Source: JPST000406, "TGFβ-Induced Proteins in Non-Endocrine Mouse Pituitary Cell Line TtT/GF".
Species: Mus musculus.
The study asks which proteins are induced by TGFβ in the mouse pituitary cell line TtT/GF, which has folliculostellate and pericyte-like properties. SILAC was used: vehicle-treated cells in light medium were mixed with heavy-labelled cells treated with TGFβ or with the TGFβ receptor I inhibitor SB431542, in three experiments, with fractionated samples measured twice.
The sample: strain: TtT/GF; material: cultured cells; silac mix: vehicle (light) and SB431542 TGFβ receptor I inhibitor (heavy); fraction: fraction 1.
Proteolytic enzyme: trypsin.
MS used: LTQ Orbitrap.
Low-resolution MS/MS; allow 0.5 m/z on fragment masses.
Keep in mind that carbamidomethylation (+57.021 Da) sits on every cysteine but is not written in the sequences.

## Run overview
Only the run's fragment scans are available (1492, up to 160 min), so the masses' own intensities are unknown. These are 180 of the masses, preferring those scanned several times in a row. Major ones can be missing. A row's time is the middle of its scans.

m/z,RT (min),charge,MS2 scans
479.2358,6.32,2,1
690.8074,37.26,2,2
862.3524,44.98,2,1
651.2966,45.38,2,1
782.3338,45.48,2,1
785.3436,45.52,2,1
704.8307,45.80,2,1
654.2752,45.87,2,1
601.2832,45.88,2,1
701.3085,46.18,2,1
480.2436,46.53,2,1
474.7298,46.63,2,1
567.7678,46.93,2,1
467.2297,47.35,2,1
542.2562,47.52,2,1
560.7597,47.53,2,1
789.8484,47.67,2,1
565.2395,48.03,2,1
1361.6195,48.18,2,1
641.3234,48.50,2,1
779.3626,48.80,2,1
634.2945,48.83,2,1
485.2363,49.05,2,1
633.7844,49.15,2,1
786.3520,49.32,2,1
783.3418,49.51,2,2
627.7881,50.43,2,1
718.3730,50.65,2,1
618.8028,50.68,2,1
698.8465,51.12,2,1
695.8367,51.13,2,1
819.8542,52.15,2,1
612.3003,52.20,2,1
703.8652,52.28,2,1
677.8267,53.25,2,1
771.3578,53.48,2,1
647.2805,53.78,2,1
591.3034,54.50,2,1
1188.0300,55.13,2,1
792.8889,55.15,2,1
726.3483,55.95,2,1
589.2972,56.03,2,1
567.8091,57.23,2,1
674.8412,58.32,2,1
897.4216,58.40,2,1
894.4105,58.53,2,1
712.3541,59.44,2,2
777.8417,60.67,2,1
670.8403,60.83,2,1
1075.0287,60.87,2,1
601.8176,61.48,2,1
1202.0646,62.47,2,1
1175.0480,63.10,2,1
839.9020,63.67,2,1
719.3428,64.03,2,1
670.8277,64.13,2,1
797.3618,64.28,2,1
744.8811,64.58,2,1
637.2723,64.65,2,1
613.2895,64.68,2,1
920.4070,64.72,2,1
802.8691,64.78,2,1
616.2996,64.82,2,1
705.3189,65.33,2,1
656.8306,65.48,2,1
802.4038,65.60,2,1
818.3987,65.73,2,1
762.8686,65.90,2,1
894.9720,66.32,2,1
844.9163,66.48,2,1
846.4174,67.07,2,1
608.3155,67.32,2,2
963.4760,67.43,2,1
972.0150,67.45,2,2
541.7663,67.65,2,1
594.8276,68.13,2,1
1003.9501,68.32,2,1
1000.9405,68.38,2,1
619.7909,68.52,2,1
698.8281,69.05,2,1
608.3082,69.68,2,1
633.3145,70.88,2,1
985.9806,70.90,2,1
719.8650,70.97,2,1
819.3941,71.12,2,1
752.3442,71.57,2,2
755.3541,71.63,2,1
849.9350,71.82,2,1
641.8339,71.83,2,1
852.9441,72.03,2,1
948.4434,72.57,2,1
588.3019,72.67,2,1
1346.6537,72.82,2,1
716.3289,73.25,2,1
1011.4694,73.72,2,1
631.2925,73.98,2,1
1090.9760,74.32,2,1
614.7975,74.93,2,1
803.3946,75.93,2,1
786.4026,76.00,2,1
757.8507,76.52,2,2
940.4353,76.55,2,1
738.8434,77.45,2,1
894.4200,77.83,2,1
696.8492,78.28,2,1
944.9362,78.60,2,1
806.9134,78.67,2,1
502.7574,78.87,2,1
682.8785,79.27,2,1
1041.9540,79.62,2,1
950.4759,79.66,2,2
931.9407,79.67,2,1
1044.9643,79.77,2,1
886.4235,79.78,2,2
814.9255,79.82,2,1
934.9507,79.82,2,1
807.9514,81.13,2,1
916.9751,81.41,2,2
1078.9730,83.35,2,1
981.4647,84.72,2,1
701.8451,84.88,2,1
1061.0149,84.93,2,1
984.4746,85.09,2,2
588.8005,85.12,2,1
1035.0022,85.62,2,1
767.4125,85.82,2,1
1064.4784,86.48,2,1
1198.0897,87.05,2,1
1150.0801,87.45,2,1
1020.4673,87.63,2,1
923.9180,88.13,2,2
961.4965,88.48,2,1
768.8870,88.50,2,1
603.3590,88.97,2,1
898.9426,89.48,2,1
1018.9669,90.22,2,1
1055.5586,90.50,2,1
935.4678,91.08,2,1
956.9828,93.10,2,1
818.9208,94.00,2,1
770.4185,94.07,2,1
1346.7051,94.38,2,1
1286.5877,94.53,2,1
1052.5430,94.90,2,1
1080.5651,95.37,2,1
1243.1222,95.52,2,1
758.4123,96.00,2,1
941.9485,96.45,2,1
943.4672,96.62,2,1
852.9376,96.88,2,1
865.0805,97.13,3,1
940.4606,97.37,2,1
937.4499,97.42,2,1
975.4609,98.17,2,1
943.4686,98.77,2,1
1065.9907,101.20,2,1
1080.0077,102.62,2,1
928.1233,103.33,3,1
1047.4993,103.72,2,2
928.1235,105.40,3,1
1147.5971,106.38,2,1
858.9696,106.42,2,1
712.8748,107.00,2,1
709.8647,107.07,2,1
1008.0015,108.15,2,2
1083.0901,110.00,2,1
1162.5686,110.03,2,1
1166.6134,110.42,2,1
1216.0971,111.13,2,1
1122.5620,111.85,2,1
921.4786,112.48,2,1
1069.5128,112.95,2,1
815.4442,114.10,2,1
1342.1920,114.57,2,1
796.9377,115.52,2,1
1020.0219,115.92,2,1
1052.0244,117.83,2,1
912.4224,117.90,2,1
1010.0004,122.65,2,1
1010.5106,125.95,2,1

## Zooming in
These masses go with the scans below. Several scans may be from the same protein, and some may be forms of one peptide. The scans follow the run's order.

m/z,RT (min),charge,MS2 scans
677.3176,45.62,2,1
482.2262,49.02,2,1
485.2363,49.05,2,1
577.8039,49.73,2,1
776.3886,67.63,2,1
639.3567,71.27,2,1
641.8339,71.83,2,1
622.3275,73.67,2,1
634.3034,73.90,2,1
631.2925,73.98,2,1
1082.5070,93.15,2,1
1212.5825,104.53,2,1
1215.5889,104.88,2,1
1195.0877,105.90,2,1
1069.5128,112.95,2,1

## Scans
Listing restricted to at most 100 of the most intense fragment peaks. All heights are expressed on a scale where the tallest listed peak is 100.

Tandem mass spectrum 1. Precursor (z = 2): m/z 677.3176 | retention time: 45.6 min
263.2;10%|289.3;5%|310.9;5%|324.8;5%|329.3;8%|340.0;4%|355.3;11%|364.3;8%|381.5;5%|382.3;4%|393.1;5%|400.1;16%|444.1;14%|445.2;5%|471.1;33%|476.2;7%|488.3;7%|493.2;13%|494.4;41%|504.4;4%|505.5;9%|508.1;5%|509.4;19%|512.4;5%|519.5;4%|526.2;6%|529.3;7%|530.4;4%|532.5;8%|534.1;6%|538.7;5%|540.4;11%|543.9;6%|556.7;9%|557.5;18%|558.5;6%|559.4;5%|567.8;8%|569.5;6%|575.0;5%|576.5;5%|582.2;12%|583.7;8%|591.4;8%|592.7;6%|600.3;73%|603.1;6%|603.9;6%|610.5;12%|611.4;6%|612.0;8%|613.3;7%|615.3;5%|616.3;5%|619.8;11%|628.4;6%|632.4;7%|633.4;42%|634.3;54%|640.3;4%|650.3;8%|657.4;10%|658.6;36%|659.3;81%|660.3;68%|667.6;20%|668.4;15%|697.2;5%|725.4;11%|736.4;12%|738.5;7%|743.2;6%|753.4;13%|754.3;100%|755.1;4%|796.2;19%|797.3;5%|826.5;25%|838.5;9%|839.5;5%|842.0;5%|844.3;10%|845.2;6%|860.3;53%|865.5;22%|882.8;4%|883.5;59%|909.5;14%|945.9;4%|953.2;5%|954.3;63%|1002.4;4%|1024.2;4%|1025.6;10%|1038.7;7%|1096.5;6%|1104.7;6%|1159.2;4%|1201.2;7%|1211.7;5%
Assigned peaks: 494.4 -> y4 | 657.4 -> y5 +Y | 754.3 -> y6 +P | 883.5 -> y7 +E | 954.3 -> y8 +A | 1025.6 -> y9 +A | 1096.5 -> y10 +A | 329.3 -> b4 | 400.1 -> b5 +A | 471.1 -> b6 +A | 600.3 -> b7 +E | 697.2 -> b8 +P | 860.3 -> b9 +Y | 476.2 -> y4-H2O | 640.3 -> y5-NH3 | 736.4 -> y6-H2O | 865.5 -> y7-H2O | 582.2 -> b7-H2O | 755.1 -> y6 isotope
Interpretation: AADAAAEPYPEDK[Label:13C(6)]
How sure: high, 99%
Source protein: Calcium uptake protein 1, mitochondrial (Micu1, Q8VCX5)

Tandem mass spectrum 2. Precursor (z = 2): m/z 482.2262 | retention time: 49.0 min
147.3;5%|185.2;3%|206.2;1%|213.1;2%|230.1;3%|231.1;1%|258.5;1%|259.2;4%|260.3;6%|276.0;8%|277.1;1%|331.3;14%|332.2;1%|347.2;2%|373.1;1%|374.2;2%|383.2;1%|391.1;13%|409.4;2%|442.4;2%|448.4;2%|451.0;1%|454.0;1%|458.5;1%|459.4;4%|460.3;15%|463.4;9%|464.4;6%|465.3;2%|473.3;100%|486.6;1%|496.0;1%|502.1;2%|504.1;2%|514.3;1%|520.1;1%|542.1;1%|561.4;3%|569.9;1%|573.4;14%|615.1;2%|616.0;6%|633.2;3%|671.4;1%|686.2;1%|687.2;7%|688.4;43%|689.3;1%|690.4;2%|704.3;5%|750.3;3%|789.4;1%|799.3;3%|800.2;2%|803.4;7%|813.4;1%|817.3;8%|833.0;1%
Assigned peaks: 147.3 -> y1 +K | 260.3 -> y2 +L | 331.3 -> y3 +A | 460.3 -> y4 +E | 573.4 -> y5 +L | 688.4 -> y6 +D | 803.4 -> y7 +D | 276.0 -> b2 +CD | 391.1 -> b3 +D | 504.1 -> b4 +L | 633.2 -> b5 +E | 704.3 -> b6 +A | 817.3 -> b7 +L | 442.4 -> y4-H2O | 687.2 -> b6-NH3 | 799.3 -> b7-H2O | 473.3 -> precursor-H2O++ | 689.3 -> y6 isotope
Interpretation: CDDLEALK
How sure: high, 99%
Source protein: Integrin beta-1 (Itgb1, P09055)

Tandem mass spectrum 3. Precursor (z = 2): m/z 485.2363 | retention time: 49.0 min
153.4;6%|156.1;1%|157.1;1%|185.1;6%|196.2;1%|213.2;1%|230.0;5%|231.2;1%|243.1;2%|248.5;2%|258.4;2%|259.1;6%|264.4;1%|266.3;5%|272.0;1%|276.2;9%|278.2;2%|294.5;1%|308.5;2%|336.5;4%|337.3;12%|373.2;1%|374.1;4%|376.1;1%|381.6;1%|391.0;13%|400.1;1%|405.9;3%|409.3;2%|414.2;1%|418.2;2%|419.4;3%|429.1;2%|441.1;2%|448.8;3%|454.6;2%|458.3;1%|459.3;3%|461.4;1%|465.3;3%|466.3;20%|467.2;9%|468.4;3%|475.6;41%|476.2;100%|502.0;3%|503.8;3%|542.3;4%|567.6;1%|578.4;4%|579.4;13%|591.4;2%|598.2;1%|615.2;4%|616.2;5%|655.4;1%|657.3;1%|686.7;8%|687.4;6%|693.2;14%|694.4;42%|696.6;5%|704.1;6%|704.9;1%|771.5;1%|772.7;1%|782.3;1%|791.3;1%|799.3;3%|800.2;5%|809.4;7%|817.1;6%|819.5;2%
Relative to scan 2, this peptide measures about 6.02 Da heavier. Recurring here: that scan's b2, b3 and b6. Shifted by that mass: scan 2's y2 to 266.3, y3 to 337.3, y4 to 466.3, y5 to 579.4, y6 to 694.4.
Assigned peaks: 266.3 -> y2 +LK[Label:13C(6)] | 337.3 -> y3 +A | 466.3 -> y4 +E | 579.4 -> y5 +L | 694.4 -> y6 +D | 809.4 -> y7 +D | 276.2 -> b2 +CD | 391.0 -> b3 +D | 704.1 -> b6 +LEA | 615.2 -> b5-H2O | 799.3 -> b7-H2O | 476.2 -> precursor-H2O++ | 704.9 -> b6 isotope
Interpretation: CDDLEALK[Label:13C(6)]
How sure: high, 99%
Source protein: Integrin beta-1 (Itgb1, P09055)

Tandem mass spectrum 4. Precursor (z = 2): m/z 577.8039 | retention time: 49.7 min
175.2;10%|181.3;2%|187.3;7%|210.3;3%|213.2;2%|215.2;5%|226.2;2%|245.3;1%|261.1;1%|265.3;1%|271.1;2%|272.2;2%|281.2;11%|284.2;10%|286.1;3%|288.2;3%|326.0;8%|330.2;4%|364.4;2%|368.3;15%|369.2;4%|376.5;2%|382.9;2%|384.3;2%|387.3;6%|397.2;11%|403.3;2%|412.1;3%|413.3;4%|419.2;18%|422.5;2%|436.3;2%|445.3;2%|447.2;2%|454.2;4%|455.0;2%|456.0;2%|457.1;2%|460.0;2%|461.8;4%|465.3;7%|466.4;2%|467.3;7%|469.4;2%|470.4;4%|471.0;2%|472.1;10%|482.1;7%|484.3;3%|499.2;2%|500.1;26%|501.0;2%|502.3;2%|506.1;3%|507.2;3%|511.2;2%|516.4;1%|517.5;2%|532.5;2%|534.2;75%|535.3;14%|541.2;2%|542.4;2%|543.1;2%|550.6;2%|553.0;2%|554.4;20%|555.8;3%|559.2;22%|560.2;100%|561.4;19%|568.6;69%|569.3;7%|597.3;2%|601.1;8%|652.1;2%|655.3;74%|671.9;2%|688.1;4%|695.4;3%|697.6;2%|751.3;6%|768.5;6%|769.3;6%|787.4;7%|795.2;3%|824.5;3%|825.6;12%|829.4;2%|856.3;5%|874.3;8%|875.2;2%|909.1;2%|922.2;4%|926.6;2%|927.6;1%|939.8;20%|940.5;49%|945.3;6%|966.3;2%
Assigned peaks: 210.3 -> y2 +GK[Label:13C(6)] | 281.2 -> y3 +A | 368.3 -> y4 +S | 467.3 -> y5 +V | 554.4 -> y6 +S | 655.3 -> y7 +T | 768.5 -> y8 +L | 825.6 -> y9 +G | 940.5 -> y10 +D | 215.2 -> b2 +DV | 330.2 -> b3 +D | 387.3 -> b4 +G | 500.1 -> b5 +L | 601.1 -> b6 +T | 787.4 -> b8 +SV | 874.3 -> b9 +S | 482.1 -> b5-H2O | 769.3 -> b8-H2O | 856.3 -> b9-H2O | 187.3 -> a2 | 472.1 -> a5 | 568.6 -> precursor-H2O++ | 501.0 -> b5 isotope | 875.2 -> b9 isotope
Interpretation: DVDGLTSVSAGK[Label:13C(6)]
How sure: high, 99%
Source protein: C-1-tetrahydrofolate synthase, cytoplasmic (Mthfd1, Q922D8)

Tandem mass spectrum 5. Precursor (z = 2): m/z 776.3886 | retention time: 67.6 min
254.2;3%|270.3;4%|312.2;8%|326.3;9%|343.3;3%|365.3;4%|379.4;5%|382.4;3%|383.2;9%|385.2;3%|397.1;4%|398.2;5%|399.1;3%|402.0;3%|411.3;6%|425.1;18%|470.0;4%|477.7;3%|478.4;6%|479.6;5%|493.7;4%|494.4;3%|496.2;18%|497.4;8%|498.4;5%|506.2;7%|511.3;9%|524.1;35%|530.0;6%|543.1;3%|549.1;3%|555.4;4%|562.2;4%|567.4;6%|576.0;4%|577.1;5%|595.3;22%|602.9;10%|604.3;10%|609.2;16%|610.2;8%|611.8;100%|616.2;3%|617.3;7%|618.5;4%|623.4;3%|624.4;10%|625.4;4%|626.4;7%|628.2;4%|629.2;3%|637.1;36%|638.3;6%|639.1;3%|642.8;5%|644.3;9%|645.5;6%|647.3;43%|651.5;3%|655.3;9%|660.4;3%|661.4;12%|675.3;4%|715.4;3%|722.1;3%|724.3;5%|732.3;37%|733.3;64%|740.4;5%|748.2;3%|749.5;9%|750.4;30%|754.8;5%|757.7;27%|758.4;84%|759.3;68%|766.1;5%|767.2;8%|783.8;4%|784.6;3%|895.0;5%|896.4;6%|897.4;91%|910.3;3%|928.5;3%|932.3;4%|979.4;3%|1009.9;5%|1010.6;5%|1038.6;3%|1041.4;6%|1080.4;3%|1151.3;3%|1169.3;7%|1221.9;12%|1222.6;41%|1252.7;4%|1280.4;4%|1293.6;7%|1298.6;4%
Assigned peaks: 254.2 -> y2 +TK[Label:13C(6)] | 383.2 -> y3 +E | 511.3 -> y4 +Q | 624.4 -> y5 +L | 897.4 -> y7 +LC | 1010.6 -> y8 +I | 1222.6 -> y10 +PD | 611.8 -> y10++ | 647.3 -> y11++ +A | 655.3 -> b6 | 1041.4 -> b9 +LCL | 1298.6 -> b11 +QE | 602.9 -> y10-H2O++ | 312.2 -> b3-H2O | 524.1 -> b5-H2O | 750.4 -> b7-H2O | 910.3 -> b8-H2O | 740.4 -> a7 | 625.4 -> y5 isotope
Interpretation: EEAPDILCLQETK[Label:13C(6)]
How sure: high, 99%
Source protein: DNA repair nuclease/redox regulator APEX1 (Apex1, P28352)

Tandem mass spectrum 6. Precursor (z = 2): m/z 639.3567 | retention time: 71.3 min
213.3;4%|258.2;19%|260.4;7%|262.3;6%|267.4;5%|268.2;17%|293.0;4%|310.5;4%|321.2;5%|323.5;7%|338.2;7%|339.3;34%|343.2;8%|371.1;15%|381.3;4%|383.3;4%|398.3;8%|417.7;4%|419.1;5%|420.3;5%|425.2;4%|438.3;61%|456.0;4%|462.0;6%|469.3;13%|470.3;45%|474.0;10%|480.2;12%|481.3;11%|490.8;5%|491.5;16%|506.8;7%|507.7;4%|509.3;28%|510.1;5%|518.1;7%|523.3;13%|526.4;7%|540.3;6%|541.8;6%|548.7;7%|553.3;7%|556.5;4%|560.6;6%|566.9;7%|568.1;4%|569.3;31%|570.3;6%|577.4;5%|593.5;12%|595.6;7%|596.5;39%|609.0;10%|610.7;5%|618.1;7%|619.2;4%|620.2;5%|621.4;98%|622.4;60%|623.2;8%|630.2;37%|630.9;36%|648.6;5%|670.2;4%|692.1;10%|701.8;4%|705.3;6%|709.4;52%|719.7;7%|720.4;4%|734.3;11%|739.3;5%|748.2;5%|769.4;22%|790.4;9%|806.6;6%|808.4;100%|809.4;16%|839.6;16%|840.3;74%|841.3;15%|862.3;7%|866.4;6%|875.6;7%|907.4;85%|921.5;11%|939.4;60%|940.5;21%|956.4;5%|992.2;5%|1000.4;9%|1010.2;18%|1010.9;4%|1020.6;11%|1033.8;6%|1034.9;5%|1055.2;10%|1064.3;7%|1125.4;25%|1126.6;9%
Assigned peaks: 268.2 -> y2 +DK[Label:13C(6)] | 339.3 -> y3 +A | 438.3 -> y4 +V | 509.3 -> y5 +A | 709.4 -> y7 +AE | 808.4 -> y8 +V | 907.4 -> y9 +V | 1020.6 -> y10 +L | 258.2 -> b3 +DAA | 371.1 -> b4 +L | 470.3 -> b5 +V | 569.3 -> b6 +V | 769.4 -> b8 +AE | 840.3 -> b9 +A | 939.4 -> b10 +V | 1125.4 -> b12 +AD | 321.2 -> y3-H2O | 790.4 -> y8-H2O | 921.5 -> b10-H2O | 343.2 -> a4 | 630.2 -> precursor-H2O++ | 570.3 -> b6 isotope | 809.4 -> y8 isotope | 841.3 -> b9 isotope | 940.5 -> b10 isotope | 1126.6 -> b12 isotope
Interpretation: DAALVVAEAVADK[Label:13C(6)]
How sure: high, 99%
Source protein: Ran GTPase-activating protein 1 (Rangap1, P46061)

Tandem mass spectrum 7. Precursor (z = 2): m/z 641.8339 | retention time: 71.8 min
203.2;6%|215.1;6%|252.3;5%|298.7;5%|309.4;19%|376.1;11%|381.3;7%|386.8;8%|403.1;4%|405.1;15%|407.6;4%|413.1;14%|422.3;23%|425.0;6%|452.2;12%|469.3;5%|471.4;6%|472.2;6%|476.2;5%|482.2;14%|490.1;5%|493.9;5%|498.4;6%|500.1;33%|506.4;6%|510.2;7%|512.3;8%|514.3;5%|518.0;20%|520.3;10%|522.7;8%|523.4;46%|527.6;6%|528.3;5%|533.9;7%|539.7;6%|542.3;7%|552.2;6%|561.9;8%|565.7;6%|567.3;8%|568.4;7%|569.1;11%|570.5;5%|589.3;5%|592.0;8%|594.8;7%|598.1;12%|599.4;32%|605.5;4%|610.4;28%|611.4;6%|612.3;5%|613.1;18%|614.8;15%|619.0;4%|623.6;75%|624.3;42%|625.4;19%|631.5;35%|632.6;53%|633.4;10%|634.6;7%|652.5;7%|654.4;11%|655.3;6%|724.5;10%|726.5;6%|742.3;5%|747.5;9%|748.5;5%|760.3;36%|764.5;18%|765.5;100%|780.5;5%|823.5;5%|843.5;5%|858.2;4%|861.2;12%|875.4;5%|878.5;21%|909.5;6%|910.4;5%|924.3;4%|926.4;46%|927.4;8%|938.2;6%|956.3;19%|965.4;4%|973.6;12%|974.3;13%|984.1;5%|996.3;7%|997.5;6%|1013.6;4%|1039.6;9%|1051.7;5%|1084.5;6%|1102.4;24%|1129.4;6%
Assigned peaks: 309.4 -> y2 +QR[Label:13C(6)] | 422.3 -> y3 +L | 523.4 -> y4 +T | 652.5 -> y5 +E | 765.5 -> y6 +L | 878.5 -> y7 +I | 405.1 -> b4 | 518.0 -> b5 +I | 631.5 -> b6 +L | 760.3 -> b7 +E | 861.2 -> b8 +T | 974.3 -> b9 +L | 1102.4 -> b10 +Q | 747.5 -> y6-H2O | 500.1 -> b5-H2O | 613.1 -> b6-H2O | 742.3 -> b7-H2O | 843.5 -> b8-H2O | 956.3 -> b9-H2O | 1084.5 -> b10-H2O | 632.6 -> precursor-H2O++
Interpretation: DSDSILETLQR[Label:13C(6)]
How sure: high, 99%
Source protein: NADH dehydrogenase [ubiquinone] flavoprotein 2, mitochondrial (Ndufv2, Q9D6J6)

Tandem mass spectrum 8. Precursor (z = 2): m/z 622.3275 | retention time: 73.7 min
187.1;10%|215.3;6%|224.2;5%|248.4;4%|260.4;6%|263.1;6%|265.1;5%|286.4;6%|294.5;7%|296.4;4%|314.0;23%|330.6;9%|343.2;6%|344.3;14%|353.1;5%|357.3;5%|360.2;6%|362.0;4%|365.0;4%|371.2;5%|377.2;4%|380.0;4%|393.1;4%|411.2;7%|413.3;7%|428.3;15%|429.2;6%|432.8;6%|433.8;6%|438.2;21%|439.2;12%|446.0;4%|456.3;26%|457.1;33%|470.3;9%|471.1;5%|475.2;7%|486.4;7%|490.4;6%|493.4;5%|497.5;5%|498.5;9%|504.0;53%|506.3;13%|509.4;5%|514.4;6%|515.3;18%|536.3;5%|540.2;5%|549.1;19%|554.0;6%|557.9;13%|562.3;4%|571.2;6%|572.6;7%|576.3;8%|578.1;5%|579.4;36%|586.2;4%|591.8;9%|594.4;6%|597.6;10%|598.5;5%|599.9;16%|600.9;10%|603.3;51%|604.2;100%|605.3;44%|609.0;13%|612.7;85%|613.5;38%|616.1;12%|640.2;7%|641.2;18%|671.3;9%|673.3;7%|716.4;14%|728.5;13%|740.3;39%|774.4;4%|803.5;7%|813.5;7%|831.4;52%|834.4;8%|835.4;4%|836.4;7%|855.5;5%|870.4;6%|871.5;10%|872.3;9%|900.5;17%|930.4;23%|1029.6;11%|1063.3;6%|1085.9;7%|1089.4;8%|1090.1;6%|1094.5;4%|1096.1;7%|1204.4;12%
Assigned peaks: 344.3 -> y2 +YR[Label:13C(6)] | 504.0 -> y3 +C | 603.3 -> y4 +V | 716.4 -> y5 +L | 831.4 -> y6 +D | 930.4 -> y7 +V | 1029.6 -> y8 +V | 515.3 -> y8++ | 314.0 -> b3 +DVV | 413.3 -> b4 +V | 641.2 -> b6 +DL | 740.3 -> b7 +V | 900.5 -> b8 +C | 1063.3 -> b9 +Y | 586.2 -> y4-NH3 | 506.3 -> y8-H2O++ | 187.1 -> a2
Interpretation: DVVVDLVCYR[Label:13C(6)]
How sure: high, 99%
Source protein: 2-oxoglutarate dehydrogenase complex component E1 (Ogdh, Q60597)

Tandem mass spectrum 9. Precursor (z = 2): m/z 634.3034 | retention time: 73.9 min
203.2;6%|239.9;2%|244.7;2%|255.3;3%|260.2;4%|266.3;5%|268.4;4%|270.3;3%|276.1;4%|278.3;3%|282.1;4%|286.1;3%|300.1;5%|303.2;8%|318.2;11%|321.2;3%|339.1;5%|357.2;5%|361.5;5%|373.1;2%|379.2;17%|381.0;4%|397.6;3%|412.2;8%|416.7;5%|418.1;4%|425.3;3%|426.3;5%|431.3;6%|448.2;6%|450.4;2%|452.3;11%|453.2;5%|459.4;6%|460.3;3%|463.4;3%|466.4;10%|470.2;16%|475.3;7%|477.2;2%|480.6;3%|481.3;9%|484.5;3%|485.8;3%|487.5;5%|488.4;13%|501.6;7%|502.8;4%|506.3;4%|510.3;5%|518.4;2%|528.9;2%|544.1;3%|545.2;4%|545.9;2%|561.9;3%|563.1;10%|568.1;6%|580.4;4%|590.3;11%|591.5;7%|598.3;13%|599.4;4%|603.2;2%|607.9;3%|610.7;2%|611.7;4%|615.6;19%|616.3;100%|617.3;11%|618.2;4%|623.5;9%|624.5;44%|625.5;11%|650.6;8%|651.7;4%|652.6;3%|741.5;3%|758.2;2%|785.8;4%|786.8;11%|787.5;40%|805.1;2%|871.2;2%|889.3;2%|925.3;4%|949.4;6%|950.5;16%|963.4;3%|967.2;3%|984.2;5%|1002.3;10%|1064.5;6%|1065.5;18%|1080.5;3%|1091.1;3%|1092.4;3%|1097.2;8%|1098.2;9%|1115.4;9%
Assigned peaks: 266.3 -> y2 +LK[Label:13C(6)] | 379.2 -> y3 +L | 510.3 -> y4 +M | 624.5 -> y5 +N | 787.5 -> y6 +Y | 950.5 -> y7 +Y | 1065.5 -> y8 +D | 203.2 -> b2 +DS | 318.2 -> b3 +D | 481.3 -> b4 +Y | 758.2 -> b6 +YN | 889.3 -> b7 +M | 1002.3 -> b8 +L | 1115.4 -> b9 +L | 300.1 -> b3-H2O
Interpretation: DSDYYNMLLK[Label:13C(6)]
How sure: high, 99%
Source protein: AP-2 complex subunit beta (Ap2b1, Q9DBG3)

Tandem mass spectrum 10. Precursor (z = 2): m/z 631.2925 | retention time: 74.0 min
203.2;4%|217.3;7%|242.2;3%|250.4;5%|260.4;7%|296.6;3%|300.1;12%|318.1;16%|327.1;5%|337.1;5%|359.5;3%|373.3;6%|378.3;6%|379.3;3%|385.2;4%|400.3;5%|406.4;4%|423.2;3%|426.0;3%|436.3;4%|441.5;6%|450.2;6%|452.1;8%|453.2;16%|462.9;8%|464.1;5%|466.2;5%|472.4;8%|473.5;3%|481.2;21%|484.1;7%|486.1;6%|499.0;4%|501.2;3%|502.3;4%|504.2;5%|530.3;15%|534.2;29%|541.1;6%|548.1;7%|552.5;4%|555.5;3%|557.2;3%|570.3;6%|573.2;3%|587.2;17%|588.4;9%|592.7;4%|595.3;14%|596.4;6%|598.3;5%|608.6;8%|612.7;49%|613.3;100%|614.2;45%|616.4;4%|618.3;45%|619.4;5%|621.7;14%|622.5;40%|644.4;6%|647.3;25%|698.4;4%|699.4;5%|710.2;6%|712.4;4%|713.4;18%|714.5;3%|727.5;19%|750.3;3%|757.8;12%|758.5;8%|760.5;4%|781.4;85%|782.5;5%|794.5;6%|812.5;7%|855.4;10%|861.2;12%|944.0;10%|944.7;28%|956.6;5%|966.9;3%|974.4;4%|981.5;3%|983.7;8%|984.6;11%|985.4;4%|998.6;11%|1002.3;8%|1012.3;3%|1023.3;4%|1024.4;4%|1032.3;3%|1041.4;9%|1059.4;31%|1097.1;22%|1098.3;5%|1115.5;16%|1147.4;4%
Compared with scan 9, the neutral mass is about 6.02 Da lighter. Recurring here: that scan's b3, b4, b8 and b9. Shifted by that mass: that scan's y3 to 373.3, y4 to 504.2, y5 to 618.3, y6 to 781.4, y7 to 944.7.
Assigned peaks: 373.3 -> y3 +LLK | 504.2 -> y4 +M | 618.3 -> y5 +N | 781.4 -> y6 +Y | 944.7 -> y7 +Y | 1059.4 -> y8 +D | 530.3 -> y8++ | 318.1 -> b3 +DSD | 481.2 -> b4 +Y | 1002.3 -> b8 | 1115.5 -> b9 +L | 1041.4 -> y8-H2O | 300.1 -> b3-H2O | 453.2 -> a4 | 974.4 -> a8 | 622.5 -> precursor-H2O++ | 619.4 -> y5 isotope | 782.5 -> y6 isotope
Interpretation: DSDYYNMLLK
How sure: high, 99%
Source protein: AP-2 complex subunit beta (Ap2b1, Q9DBG3)

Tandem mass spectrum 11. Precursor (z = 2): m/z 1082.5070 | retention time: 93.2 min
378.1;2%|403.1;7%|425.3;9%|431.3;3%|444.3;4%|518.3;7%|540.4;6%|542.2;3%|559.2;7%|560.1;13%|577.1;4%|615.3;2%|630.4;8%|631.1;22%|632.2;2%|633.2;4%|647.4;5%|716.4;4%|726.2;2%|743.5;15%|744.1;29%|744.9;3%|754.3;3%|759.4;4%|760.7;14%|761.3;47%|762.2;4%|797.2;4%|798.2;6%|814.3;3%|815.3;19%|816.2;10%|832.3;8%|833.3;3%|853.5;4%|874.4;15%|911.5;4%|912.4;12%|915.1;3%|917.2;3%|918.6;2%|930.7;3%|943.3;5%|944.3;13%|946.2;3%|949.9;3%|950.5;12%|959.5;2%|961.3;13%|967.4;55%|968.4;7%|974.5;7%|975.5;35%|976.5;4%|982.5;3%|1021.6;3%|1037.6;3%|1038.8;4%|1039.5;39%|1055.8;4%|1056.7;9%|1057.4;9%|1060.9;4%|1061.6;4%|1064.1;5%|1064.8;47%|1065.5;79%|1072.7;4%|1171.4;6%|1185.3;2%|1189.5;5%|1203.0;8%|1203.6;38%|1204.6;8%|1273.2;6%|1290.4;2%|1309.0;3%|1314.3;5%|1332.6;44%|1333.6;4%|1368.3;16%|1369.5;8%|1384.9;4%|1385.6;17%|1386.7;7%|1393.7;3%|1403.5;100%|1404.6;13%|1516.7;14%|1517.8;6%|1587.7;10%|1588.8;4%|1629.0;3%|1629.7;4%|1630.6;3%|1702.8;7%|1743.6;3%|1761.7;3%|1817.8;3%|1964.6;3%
Assigned peaks: 403.1 -> y3 +SYK[Label:13C(6)] | 518.3 -> y4 +D | 647.4 -> y5 +E | 874.4 -> y7 +LN | 975.5 -> y8 +T | 1203.6 -> y10 +LD | 1332.6 -> y11 +E | 1403.5 -> y12 +A | 1516.7 -> y13 +I | 1587.7 -> y14 +A | 1702.8 -> y15 +D | 1817.8 -> y16 +D | 577.1 -> b5 | 832.3 -> b8 +AIA | 961.3 -> b9 +E | 1189.5 -> b11 +LD | 1761.7 -> b16 | 559.2 -> b5-H2O | 560.1 -> b5-NH3 | 631.1 -> b6-NH3 | 814.3 -> b8-H2O | 815.3 -> b8-NH3 | 944.3 -> b9-NH3 | 1057.4 -> b10-NH3 | 1171.4 -> b11-H2O | 1629.7 -> b15-NH3 | 744.1 -> b7-NH3 or y6-NH3 | 761.3 -> y6 or b7 | 1385.6 -> b13-H2O or y12-H2O | 632.2 -> b6-NH3 isotope | 816.2 -> b8-NH3 isotope | 833.3 -> b8 isotope | 976.5 -> y8 isotope | 1204.6 -> y10 isotope | 1333.6 -> y11 isotope | 1404.6 -> y12 isotope | 1588.8 -> y14 isotope | 1630.6 -> b15-NH3 isotope
Interpretation: QAFDDAIAELDTLNEDSYK[Label:13C(6)]
How sure: high, 99%
Source protein: 14-3-3 protein eta (Ywhah, P68510)

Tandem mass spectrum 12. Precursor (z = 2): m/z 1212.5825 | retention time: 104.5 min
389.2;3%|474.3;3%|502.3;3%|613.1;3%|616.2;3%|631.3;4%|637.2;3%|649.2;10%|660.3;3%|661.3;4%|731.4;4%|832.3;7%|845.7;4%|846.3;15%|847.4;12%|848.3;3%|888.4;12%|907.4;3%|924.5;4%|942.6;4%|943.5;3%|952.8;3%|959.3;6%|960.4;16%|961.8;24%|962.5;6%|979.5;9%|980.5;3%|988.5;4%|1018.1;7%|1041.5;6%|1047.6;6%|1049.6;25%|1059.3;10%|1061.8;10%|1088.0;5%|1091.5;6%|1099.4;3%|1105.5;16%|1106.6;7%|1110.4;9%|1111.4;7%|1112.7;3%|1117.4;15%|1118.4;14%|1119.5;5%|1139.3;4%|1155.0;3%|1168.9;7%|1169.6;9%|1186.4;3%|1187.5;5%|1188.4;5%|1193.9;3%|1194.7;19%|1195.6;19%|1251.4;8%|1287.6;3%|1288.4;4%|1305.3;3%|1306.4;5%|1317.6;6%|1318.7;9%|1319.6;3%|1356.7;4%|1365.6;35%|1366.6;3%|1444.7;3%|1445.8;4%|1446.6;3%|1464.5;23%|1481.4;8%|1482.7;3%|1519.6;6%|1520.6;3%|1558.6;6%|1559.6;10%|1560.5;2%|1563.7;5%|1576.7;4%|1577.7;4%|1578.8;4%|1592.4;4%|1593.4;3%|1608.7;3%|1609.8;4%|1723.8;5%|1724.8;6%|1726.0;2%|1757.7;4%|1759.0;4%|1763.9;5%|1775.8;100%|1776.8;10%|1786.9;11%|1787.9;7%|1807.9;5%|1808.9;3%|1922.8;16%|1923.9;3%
Assigned peaks: 616.2 -> y5 | 731.4 -> y6 +D | 832.3 -> y7 +T | 1091.5 -> y9 +MQ | 1251.4 -> y10 +C | 1365.6 -> y11 +N | 1563.7 -> y13 +VV | 1775.8 -> y15 +PD | 888.4 -> y15++ | 1922.8 -> y16 +F | 961.8 -> y16++ | 1061.8 -> y18++ +SL | 1105.5 -> y19++ +S | 1155.0 -> y20++ +V | 649.2 -> b6 | 1059.3 -> b10 | 1757.7 -> y15-H2O | 631.3 -> b6-H2O | 1041.5 -> b10-H2O | 960.4 -> b9 or y8 | 1464.5 -> b13 or y12 | 1366.6 -> y11 isotope | 1776.8 -> y15 isotope | 1923.9 -> y16 isotope
Interpretation: DVSSLFPDVVNCMQTDNLELK
How sure: high, 99%
Source protein: AP-2 complex subunit beta (Ap2b1, Q9DBG3)

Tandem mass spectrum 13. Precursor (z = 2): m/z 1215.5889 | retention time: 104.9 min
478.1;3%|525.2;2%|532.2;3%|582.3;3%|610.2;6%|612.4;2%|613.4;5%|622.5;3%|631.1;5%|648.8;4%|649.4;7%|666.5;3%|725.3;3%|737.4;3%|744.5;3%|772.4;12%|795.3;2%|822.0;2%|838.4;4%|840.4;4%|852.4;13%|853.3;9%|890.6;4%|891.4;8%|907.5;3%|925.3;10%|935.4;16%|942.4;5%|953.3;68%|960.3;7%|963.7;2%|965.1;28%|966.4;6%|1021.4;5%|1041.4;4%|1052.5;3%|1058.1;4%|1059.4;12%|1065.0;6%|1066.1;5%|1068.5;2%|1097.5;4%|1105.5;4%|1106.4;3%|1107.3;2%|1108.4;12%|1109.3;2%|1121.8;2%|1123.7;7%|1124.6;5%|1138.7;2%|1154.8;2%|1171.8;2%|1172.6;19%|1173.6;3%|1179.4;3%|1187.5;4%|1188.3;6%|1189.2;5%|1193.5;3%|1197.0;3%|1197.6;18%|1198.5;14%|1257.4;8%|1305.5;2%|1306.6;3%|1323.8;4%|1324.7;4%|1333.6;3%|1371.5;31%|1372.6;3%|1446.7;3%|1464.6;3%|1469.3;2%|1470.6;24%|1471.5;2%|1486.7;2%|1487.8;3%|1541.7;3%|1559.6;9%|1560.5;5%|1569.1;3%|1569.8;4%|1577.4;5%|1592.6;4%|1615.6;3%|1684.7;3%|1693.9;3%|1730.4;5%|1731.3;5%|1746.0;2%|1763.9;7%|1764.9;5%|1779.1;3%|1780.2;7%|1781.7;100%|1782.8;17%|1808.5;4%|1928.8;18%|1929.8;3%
Relative to scan 12, this peptide measures about 6.01 Da heavier. Recurring here: that scan's b10. Moved by the same mass: that scan's y7 to 838.4, y9 to 1097.5, y10 to 1257.4, y11 to 1371.5, y15 to 1781.7.
Assigned peaks: 838.4 -> y7 | 966.4 -> y8 +Q | 1097.5 -> y9 +M | 1257.4 -> y10 +C | 1371.5 -> y11 +N | 1470.6 -> y12 +V | 1684.7 -> y14 +DV | 1781.7 -> y15 +P | 891.4 -> y15++ | 1928.8 -> y16 +F | 965.1 -> y16++ | 1021.4 -> y17++ +L | 1108.4 -> y19++ +SS | 960.3 -> b9 | 1059.4 -> b10 +V | 1333.6 -> b12 +NC | 1464.6 -> b13 +M | 1592.6 -> b14 +Q | 631.1 -> b6-H2O | 942.4 -> b9-H2O | 1041.4 -> b10-H2O | 1372.6 -> y11 isotope | 1471.5 -> y12 isotope | 1782.8 -> y15 isotope | 1929.8 -> y16 isotope
Interpretation: DVSSLFPDVVNCMQTDNLELK[Label:13C(6)]
How sure: high, 99%
Source protein: AP-2 complex subunit beta (Ap2b1, Q9DBG3)

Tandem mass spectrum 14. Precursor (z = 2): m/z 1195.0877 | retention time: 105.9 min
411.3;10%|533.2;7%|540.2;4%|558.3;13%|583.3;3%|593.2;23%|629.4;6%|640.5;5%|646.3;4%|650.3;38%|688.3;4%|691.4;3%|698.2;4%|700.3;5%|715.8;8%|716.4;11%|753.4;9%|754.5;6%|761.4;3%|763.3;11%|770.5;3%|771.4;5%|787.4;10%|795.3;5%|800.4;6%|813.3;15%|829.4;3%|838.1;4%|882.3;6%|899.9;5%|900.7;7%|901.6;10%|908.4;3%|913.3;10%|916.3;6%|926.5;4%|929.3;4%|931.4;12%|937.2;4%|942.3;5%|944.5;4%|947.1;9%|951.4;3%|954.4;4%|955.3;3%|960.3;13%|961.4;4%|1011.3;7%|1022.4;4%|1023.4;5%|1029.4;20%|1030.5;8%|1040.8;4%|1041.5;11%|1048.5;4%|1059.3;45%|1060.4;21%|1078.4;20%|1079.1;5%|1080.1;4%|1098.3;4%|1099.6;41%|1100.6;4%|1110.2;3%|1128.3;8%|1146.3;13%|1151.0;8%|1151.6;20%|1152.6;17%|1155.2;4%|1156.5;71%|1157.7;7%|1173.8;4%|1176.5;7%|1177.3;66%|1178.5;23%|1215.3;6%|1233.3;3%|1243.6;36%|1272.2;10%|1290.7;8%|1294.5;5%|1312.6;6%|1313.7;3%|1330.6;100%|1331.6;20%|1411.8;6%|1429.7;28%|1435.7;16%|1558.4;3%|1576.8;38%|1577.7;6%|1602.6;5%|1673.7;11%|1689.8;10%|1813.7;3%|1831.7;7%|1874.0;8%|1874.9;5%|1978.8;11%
Assigned peaks: 411.3 -> y3 +TER[Label:13C(6)] | 558.3 -> y4 +F | 629.4 -> y5 +A | 716.4 -> y6 +S | 787.4 -> y7 +A | 901.6 -> y8 +N | 1099.6 -> y10 +PT | 1156.5 -> y11 +G | 1243.6 -> y12 +S | 1330.6 -> y13 +S | 1429.7 -> y14 +V | 1576.8 -> y15 +F | 1689.8 -> y16 +L | 700.3 -> b7 | 813.3 -> b8 +L | 960.3 -> b9 +F | 1059.3 -> b10 +V | 1146.3 -> b11 +S | 1290.7 -> b13 +SG | 1602.6 -> b16 +PTN | 1673.7 -> b17 +A | 1831.7 -> b19 +SA | 1978.8 -> b20 +F | 540.2 -> y4-H2O | 1312.6 -> y13-H2O | 795.3 -> b8-H2O | 942.3 -> b9-H2O | 1041.5 -> b10-H2O | 1813.7 -> b19-H2O | 1128.3 -> b11-H2O or y22-H2O++ | 961.4 -> b9 isotope | 1060.4 -> b10 isotope | 1100.6 -> y10 isotope | 1157.7 -> y11 isotope | 1331.6 -> y13 isotope | 1577.7 -> y15 isotope
Interpretation: DDGLADLLFVSSGPTNASAFTER[Label:13C(6)]
How sure: high, 99%
Source protein: Microtubule-associated protein 4 (Map4, P27546)

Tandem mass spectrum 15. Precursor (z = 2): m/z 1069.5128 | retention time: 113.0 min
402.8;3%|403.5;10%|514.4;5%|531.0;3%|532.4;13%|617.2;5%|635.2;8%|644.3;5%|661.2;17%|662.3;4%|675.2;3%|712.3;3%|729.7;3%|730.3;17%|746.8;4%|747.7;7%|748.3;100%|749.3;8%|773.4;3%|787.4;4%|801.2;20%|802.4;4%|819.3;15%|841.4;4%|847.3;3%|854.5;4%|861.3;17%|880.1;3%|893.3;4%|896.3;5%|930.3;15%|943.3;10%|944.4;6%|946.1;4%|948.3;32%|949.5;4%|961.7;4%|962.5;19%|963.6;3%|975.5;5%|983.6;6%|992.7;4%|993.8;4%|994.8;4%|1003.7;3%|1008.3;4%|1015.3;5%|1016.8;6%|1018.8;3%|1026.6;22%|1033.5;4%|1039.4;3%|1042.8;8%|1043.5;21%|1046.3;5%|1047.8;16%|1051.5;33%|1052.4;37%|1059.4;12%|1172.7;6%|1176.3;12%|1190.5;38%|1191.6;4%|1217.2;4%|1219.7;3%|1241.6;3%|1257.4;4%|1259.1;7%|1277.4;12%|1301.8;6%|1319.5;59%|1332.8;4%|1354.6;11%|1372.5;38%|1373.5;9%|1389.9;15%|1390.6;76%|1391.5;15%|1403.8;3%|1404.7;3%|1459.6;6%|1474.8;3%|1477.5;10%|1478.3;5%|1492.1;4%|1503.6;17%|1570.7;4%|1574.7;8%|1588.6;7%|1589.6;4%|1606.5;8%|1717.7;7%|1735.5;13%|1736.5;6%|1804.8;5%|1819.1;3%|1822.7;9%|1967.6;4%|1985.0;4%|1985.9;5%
Assigned peaks: 532.4 -> y4 | 661.2 -> y5 +E | 861.3 -> y7 +LS | 962.5 -> y8 +T | 1190.5 -> y10 +LD | 1319.5 -> y11 +E | 1390.6 -> y12 +A | 1503.6 -> y13 +I | 1574.7 -> y14 +A | 635.2 -> b6 | 819.3 -> b8 +IA | 948.3 -> b9 +E | 1176.3 -> b11 +LD | 1277.4 -> b12 +T | 1477.5 -> b14 +LS | 1606.5 -> b15 +E | 1735.5 -> b16 +E | 1822.7 -> b17 +S | 644.3 -> y5-NH3 | 1059.4 -> y9-H2O | 617.2 -> b6-H2O | 801.2 -> b8-H2O | 930.3 -> b9-H2O | 1043.5 -> b10-H2O | 1372.5 -> b13-H2O | 1459.6 -> b14-H2O | 1588.6 -> b15-H2O | 1717.7 -> b16-H2O | 1804.8 -> b17-H2O | 1033.5 -> a10 | 730.3 -> b7-H2O or y6-H2O | 748.3 -> y6 or b7 | 662.3 -> y5 isotope | 963.6 -> y8 isotope | 1191.6 -> y10 isotope | 1373.5 -> b13-H2O isotope | 1391.5 -> y12 isotope | 1589.6 -> b15-H2O isotope | 1736.5 -> b16 isotope
Interpretation: TAFDEAIAELDTLSEESYK[Label:13C(6)]
How sure: high, 99%
Source protein: 14-3-3 protein zeta/delta (Ywhaz, P63101)

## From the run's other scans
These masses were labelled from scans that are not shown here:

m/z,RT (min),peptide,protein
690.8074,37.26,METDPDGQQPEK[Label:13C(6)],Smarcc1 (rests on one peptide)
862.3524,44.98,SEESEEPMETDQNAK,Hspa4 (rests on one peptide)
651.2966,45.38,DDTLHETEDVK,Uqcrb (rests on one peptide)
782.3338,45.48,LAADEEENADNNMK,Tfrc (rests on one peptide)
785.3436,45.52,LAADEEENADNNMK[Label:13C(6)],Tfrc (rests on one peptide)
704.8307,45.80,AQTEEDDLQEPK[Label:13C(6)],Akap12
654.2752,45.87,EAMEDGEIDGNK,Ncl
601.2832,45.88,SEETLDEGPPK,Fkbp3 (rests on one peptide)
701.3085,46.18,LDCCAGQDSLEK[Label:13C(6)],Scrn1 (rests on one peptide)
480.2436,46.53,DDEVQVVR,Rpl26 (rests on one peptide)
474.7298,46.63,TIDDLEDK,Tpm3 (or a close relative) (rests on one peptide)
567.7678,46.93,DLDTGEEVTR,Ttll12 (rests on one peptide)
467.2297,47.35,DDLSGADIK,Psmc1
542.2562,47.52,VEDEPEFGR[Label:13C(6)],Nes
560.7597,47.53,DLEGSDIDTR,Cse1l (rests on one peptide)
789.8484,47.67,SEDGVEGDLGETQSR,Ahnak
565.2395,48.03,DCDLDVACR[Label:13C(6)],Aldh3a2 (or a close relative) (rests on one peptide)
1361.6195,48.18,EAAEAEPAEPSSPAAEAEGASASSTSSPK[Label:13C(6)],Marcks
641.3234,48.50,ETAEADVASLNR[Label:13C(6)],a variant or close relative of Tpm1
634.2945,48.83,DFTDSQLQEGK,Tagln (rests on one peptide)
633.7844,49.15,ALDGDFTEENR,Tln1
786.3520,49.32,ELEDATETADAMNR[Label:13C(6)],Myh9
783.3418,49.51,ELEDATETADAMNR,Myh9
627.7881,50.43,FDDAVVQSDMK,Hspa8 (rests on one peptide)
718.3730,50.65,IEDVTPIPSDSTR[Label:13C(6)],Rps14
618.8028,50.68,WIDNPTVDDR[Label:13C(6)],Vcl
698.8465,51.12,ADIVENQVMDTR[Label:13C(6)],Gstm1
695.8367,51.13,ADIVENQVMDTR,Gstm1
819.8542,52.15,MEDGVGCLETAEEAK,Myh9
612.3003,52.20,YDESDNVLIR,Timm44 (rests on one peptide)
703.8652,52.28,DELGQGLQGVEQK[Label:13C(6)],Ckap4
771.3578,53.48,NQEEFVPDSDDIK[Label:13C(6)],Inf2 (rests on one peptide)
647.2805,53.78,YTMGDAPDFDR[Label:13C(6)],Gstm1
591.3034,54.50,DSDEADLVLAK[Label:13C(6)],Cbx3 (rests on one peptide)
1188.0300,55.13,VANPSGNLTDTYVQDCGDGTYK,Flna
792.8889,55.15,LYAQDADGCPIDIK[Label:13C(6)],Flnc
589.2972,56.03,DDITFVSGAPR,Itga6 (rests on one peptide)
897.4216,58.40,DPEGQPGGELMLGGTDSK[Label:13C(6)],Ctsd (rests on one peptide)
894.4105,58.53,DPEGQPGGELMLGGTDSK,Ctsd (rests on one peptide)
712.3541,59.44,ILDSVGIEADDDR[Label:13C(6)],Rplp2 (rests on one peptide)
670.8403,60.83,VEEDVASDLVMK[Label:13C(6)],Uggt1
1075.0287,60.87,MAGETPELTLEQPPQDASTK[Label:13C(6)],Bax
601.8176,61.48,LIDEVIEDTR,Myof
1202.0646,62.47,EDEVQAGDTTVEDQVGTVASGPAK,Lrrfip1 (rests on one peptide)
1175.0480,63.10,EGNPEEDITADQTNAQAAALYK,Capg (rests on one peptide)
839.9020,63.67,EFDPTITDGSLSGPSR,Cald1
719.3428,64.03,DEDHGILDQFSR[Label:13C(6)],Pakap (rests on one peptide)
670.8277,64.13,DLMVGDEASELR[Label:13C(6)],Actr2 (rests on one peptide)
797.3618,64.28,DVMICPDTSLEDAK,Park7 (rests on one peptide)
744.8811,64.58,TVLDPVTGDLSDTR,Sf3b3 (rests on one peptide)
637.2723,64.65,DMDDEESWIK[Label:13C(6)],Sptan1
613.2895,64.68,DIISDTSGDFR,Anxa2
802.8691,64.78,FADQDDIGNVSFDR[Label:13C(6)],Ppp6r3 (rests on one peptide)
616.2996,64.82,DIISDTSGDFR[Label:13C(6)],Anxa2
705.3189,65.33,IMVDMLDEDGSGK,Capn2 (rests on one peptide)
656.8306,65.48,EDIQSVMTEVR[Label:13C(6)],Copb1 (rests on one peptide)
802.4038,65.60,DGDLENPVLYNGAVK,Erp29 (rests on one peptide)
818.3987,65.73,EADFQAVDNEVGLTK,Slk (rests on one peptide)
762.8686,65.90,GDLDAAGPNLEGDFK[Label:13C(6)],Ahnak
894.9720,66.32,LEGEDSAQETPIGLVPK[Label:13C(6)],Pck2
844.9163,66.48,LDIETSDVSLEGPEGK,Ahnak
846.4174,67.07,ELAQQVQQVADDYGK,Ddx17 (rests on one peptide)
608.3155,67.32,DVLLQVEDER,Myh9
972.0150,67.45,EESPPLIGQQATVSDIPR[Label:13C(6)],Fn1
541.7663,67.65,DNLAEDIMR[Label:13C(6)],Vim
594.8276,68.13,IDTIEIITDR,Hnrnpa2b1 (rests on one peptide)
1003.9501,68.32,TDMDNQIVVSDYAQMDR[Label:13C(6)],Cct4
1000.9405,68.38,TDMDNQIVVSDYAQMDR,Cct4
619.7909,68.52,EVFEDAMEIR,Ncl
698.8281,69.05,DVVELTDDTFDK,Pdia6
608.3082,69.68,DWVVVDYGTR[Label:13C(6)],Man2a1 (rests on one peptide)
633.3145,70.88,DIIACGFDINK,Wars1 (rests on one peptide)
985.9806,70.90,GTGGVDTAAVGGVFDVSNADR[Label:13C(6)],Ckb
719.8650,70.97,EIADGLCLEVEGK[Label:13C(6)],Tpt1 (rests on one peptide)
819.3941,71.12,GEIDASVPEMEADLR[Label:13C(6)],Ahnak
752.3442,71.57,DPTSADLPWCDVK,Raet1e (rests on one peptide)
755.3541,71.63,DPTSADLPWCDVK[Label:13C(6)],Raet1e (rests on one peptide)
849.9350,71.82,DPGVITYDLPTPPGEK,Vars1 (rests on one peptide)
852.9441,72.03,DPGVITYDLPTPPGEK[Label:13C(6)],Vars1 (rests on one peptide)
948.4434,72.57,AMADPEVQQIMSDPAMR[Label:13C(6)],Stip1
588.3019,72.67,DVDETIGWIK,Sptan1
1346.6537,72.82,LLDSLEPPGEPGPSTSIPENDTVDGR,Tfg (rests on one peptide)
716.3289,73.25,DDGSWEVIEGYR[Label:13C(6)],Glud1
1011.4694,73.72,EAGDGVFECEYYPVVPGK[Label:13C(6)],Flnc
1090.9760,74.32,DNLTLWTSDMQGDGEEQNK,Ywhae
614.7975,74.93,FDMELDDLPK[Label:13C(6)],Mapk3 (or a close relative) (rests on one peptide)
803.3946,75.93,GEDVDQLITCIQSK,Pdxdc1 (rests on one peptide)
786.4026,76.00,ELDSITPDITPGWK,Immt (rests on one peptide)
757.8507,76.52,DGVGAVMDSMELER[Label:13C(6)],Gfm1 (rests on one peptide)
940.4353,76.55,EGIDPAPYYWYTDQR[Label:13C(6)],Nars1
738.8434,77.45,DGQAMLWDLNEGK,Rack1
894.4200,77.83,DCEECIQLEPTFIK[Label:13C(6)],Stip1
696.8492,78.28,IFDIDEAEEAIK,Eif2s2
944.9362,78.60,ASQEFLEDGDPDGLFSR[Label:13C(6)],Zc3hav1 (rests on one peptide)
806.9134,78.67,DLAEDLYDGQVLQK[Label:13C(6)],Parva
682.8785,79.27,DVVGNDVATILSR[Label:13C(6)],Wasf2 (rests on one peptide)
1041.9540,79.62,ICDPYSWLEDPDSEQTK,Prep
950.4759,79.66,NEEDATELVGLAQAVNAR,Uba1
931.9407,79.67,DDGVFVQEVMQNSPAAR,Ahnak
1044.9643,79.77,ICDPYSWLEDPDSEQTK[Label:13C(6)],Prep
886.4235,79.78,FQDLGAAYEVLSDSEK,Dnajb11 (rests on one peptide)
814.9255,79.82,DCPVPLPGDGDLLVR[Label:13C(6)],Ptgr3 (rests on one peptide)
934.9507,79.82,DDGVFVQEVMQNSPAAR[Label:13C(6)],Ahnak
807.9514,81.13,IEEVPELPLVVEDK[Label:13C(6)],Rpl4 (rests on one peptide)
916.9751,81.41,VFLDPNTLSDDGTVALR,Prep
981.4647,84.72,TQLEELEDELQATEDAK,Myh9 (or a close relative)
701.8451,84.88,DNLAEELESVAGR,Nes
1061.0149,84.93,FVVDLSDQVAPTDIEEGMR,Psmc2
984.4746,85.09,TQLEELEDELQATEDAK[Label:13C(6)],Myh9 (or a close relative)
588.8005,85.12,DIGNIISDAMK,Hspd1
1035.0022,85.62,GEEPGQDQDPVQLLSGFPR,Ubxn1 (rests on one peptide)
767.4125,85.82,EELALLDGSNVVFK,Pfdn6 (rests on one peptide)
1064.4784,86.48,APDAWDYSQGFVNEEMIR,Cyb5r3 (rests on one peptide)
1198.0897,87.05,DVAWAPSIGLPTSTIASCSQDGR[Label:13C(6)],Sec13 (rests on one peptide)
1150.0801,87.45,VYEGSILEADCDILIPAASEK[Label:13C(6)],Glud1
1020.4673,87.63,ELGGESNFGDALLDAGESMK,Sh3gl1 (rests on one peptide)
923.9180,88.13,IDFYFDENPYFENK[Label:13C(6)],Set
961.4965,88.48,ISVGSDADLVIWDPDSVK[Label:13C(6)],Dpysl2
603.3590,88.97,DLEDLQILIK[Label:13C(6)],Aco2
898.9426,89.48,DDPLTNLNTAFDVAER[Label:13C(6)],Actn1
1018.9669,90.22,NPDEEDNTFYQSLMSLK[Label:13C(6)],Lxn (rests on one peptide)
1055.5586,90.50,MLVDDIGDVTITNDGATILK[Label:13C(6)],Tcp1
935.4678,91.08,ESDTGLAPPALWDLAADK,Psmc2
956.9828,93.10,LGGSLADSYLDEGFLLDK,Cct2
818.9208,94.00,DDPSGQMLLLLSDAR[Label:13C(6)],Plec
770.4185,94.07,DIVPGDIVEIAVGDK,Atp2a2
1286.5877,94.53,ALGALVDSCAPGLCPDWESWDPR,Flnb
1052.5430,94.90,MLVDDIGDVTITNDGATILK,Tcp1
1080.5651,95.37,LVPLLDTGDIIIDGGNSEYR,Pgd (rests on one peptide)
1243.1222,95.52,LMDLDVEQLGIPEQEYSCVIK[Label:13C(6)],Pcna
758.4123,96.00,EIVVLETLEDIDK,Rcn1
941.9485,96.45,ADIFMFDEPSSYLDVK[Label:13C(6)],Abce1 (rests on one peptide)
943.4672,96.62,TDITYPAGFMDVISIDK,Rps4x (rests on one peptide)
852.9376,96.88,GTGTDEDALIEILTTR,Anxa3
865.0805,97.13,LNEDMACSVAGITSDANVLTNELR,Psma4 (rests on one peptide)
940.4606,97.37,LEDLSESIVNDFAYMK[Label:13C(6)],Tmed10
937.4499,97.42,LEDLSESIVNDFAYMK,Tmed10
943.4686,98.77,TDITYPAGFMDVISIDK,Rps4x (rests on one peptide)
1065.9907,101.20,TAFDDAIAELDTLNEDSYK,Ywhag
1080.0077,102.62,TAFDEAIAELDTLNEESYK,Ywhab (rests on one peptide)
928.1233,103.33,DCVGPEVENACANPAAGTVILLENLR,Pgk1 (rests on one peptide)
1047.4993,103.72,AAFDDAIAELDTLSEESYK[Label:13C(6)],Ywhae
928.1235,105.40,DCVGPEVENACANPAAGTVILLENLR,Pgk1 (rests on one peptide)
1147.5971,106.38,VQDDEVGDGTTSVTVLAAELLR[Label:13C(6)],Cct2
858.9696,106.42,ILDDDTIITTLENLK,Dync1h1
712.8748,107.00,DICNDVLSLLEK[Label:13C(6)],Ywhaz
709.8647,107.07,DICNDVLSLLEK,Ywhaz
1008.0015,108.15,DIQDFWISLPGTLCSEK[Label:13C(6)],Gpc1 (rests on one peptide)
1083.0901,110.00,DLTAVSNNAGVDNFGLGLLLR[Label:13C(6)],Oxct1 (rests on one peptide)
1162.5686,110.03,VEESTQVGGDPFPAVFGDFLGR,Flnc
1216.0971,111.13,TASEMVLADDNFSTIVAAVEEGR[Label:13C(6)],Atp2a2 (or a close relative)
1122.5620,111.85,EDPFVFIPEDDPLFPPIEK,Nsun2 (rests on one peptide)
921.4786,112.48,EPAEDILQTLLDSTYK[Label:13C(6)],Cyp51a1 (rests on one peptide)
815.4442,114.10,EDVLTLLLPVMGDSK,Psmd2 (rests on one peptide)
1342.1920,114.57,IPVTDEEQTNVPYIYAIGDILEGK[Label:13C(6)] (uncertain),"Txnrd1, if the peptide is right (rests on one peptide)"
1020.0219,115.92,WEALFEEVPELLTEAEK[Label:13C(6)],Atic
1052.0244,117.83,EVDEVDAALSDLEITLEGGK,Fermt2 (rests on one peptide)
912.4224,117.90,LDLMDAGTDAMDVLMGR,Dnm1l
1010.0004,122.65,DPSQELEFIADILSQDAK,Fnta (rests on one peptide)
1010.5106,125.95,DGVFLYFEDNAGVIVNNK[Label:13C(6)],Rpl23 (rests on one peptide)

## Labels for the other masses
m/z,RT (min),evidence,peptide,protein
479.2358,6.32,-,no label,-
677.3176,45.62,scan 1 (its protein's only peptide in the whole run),AADAAAEPYPEDK[Label:13C(6)],Micu1 (rests on one peptide)
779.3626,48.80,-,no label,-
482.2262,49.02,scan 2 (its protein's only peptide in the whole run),CDDLEALK,Itgb1 (rests on one peptide)
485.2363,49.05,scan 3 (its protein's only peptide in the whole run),CDDLEALK[Label:13C(6)],Itgb1 (rests on one peptide)
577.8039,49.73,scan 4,DVDGLTSVSAGK[Label:13C(6)],Mthfd1
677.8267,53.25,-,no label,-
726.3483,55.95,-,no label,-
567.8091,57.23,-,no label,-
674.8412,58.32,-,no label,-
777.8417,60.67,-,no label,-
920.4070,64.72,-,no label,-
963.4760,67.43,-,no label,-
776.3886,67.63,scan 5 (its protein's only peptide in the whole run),EEAPDILCLQETK[Label:13C(6)],Apex1 (rests on one peptide)
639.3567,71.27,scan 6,DAALVVAEAVADK[Label:13C(6)],Rangap1
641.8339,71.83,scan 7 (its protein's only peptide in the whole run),DSDSILETLQR[Label:13C(6)],Ndufv2 (rests on one peptide)
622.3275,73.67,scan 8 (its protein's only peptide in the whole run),DVVVDLVCYR[Label:13C(6)],Ogdh (rests on one peptide)
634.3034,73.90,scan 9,DSDYYNMLLK[Label:13C(6)],Ap2b1
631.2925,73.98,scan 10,DSDYYNMLLK,Ap2b1
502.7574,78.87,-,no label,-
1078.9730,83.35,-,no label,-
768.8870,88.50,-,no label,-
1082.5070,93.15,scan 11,QAFDDAIAELDTLNEDSYK[Label:13C(6)],Ywhah
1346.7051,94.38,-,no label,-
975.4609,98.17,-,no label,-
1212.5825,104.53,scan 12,DVSSLFPDVVNCMQTDNLELK,Ap2b1
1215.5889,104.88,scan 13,DVSSLFPDVVNCMQTDNLELK[Label:13C(6)],Ap2b1
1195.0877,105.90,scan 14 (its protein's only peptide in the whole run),DDGLADLLFVSSGPTNASAFTER[Label:13C(6)],Map4 (rests on one peptide)
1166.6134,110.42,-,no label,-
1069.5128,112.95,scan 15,TAFDEAIAELDTLSEESYK[Label:13C(6)],Ywhaz
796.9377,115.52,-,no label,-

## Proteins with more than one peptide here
- Scans 9, 10, 12 and 13: 2 peptides of AP-2 complex subunit beta (Ap2b1, Q9DBG3). These scans cover residues 46-66 and 273-282 of its 937 residues.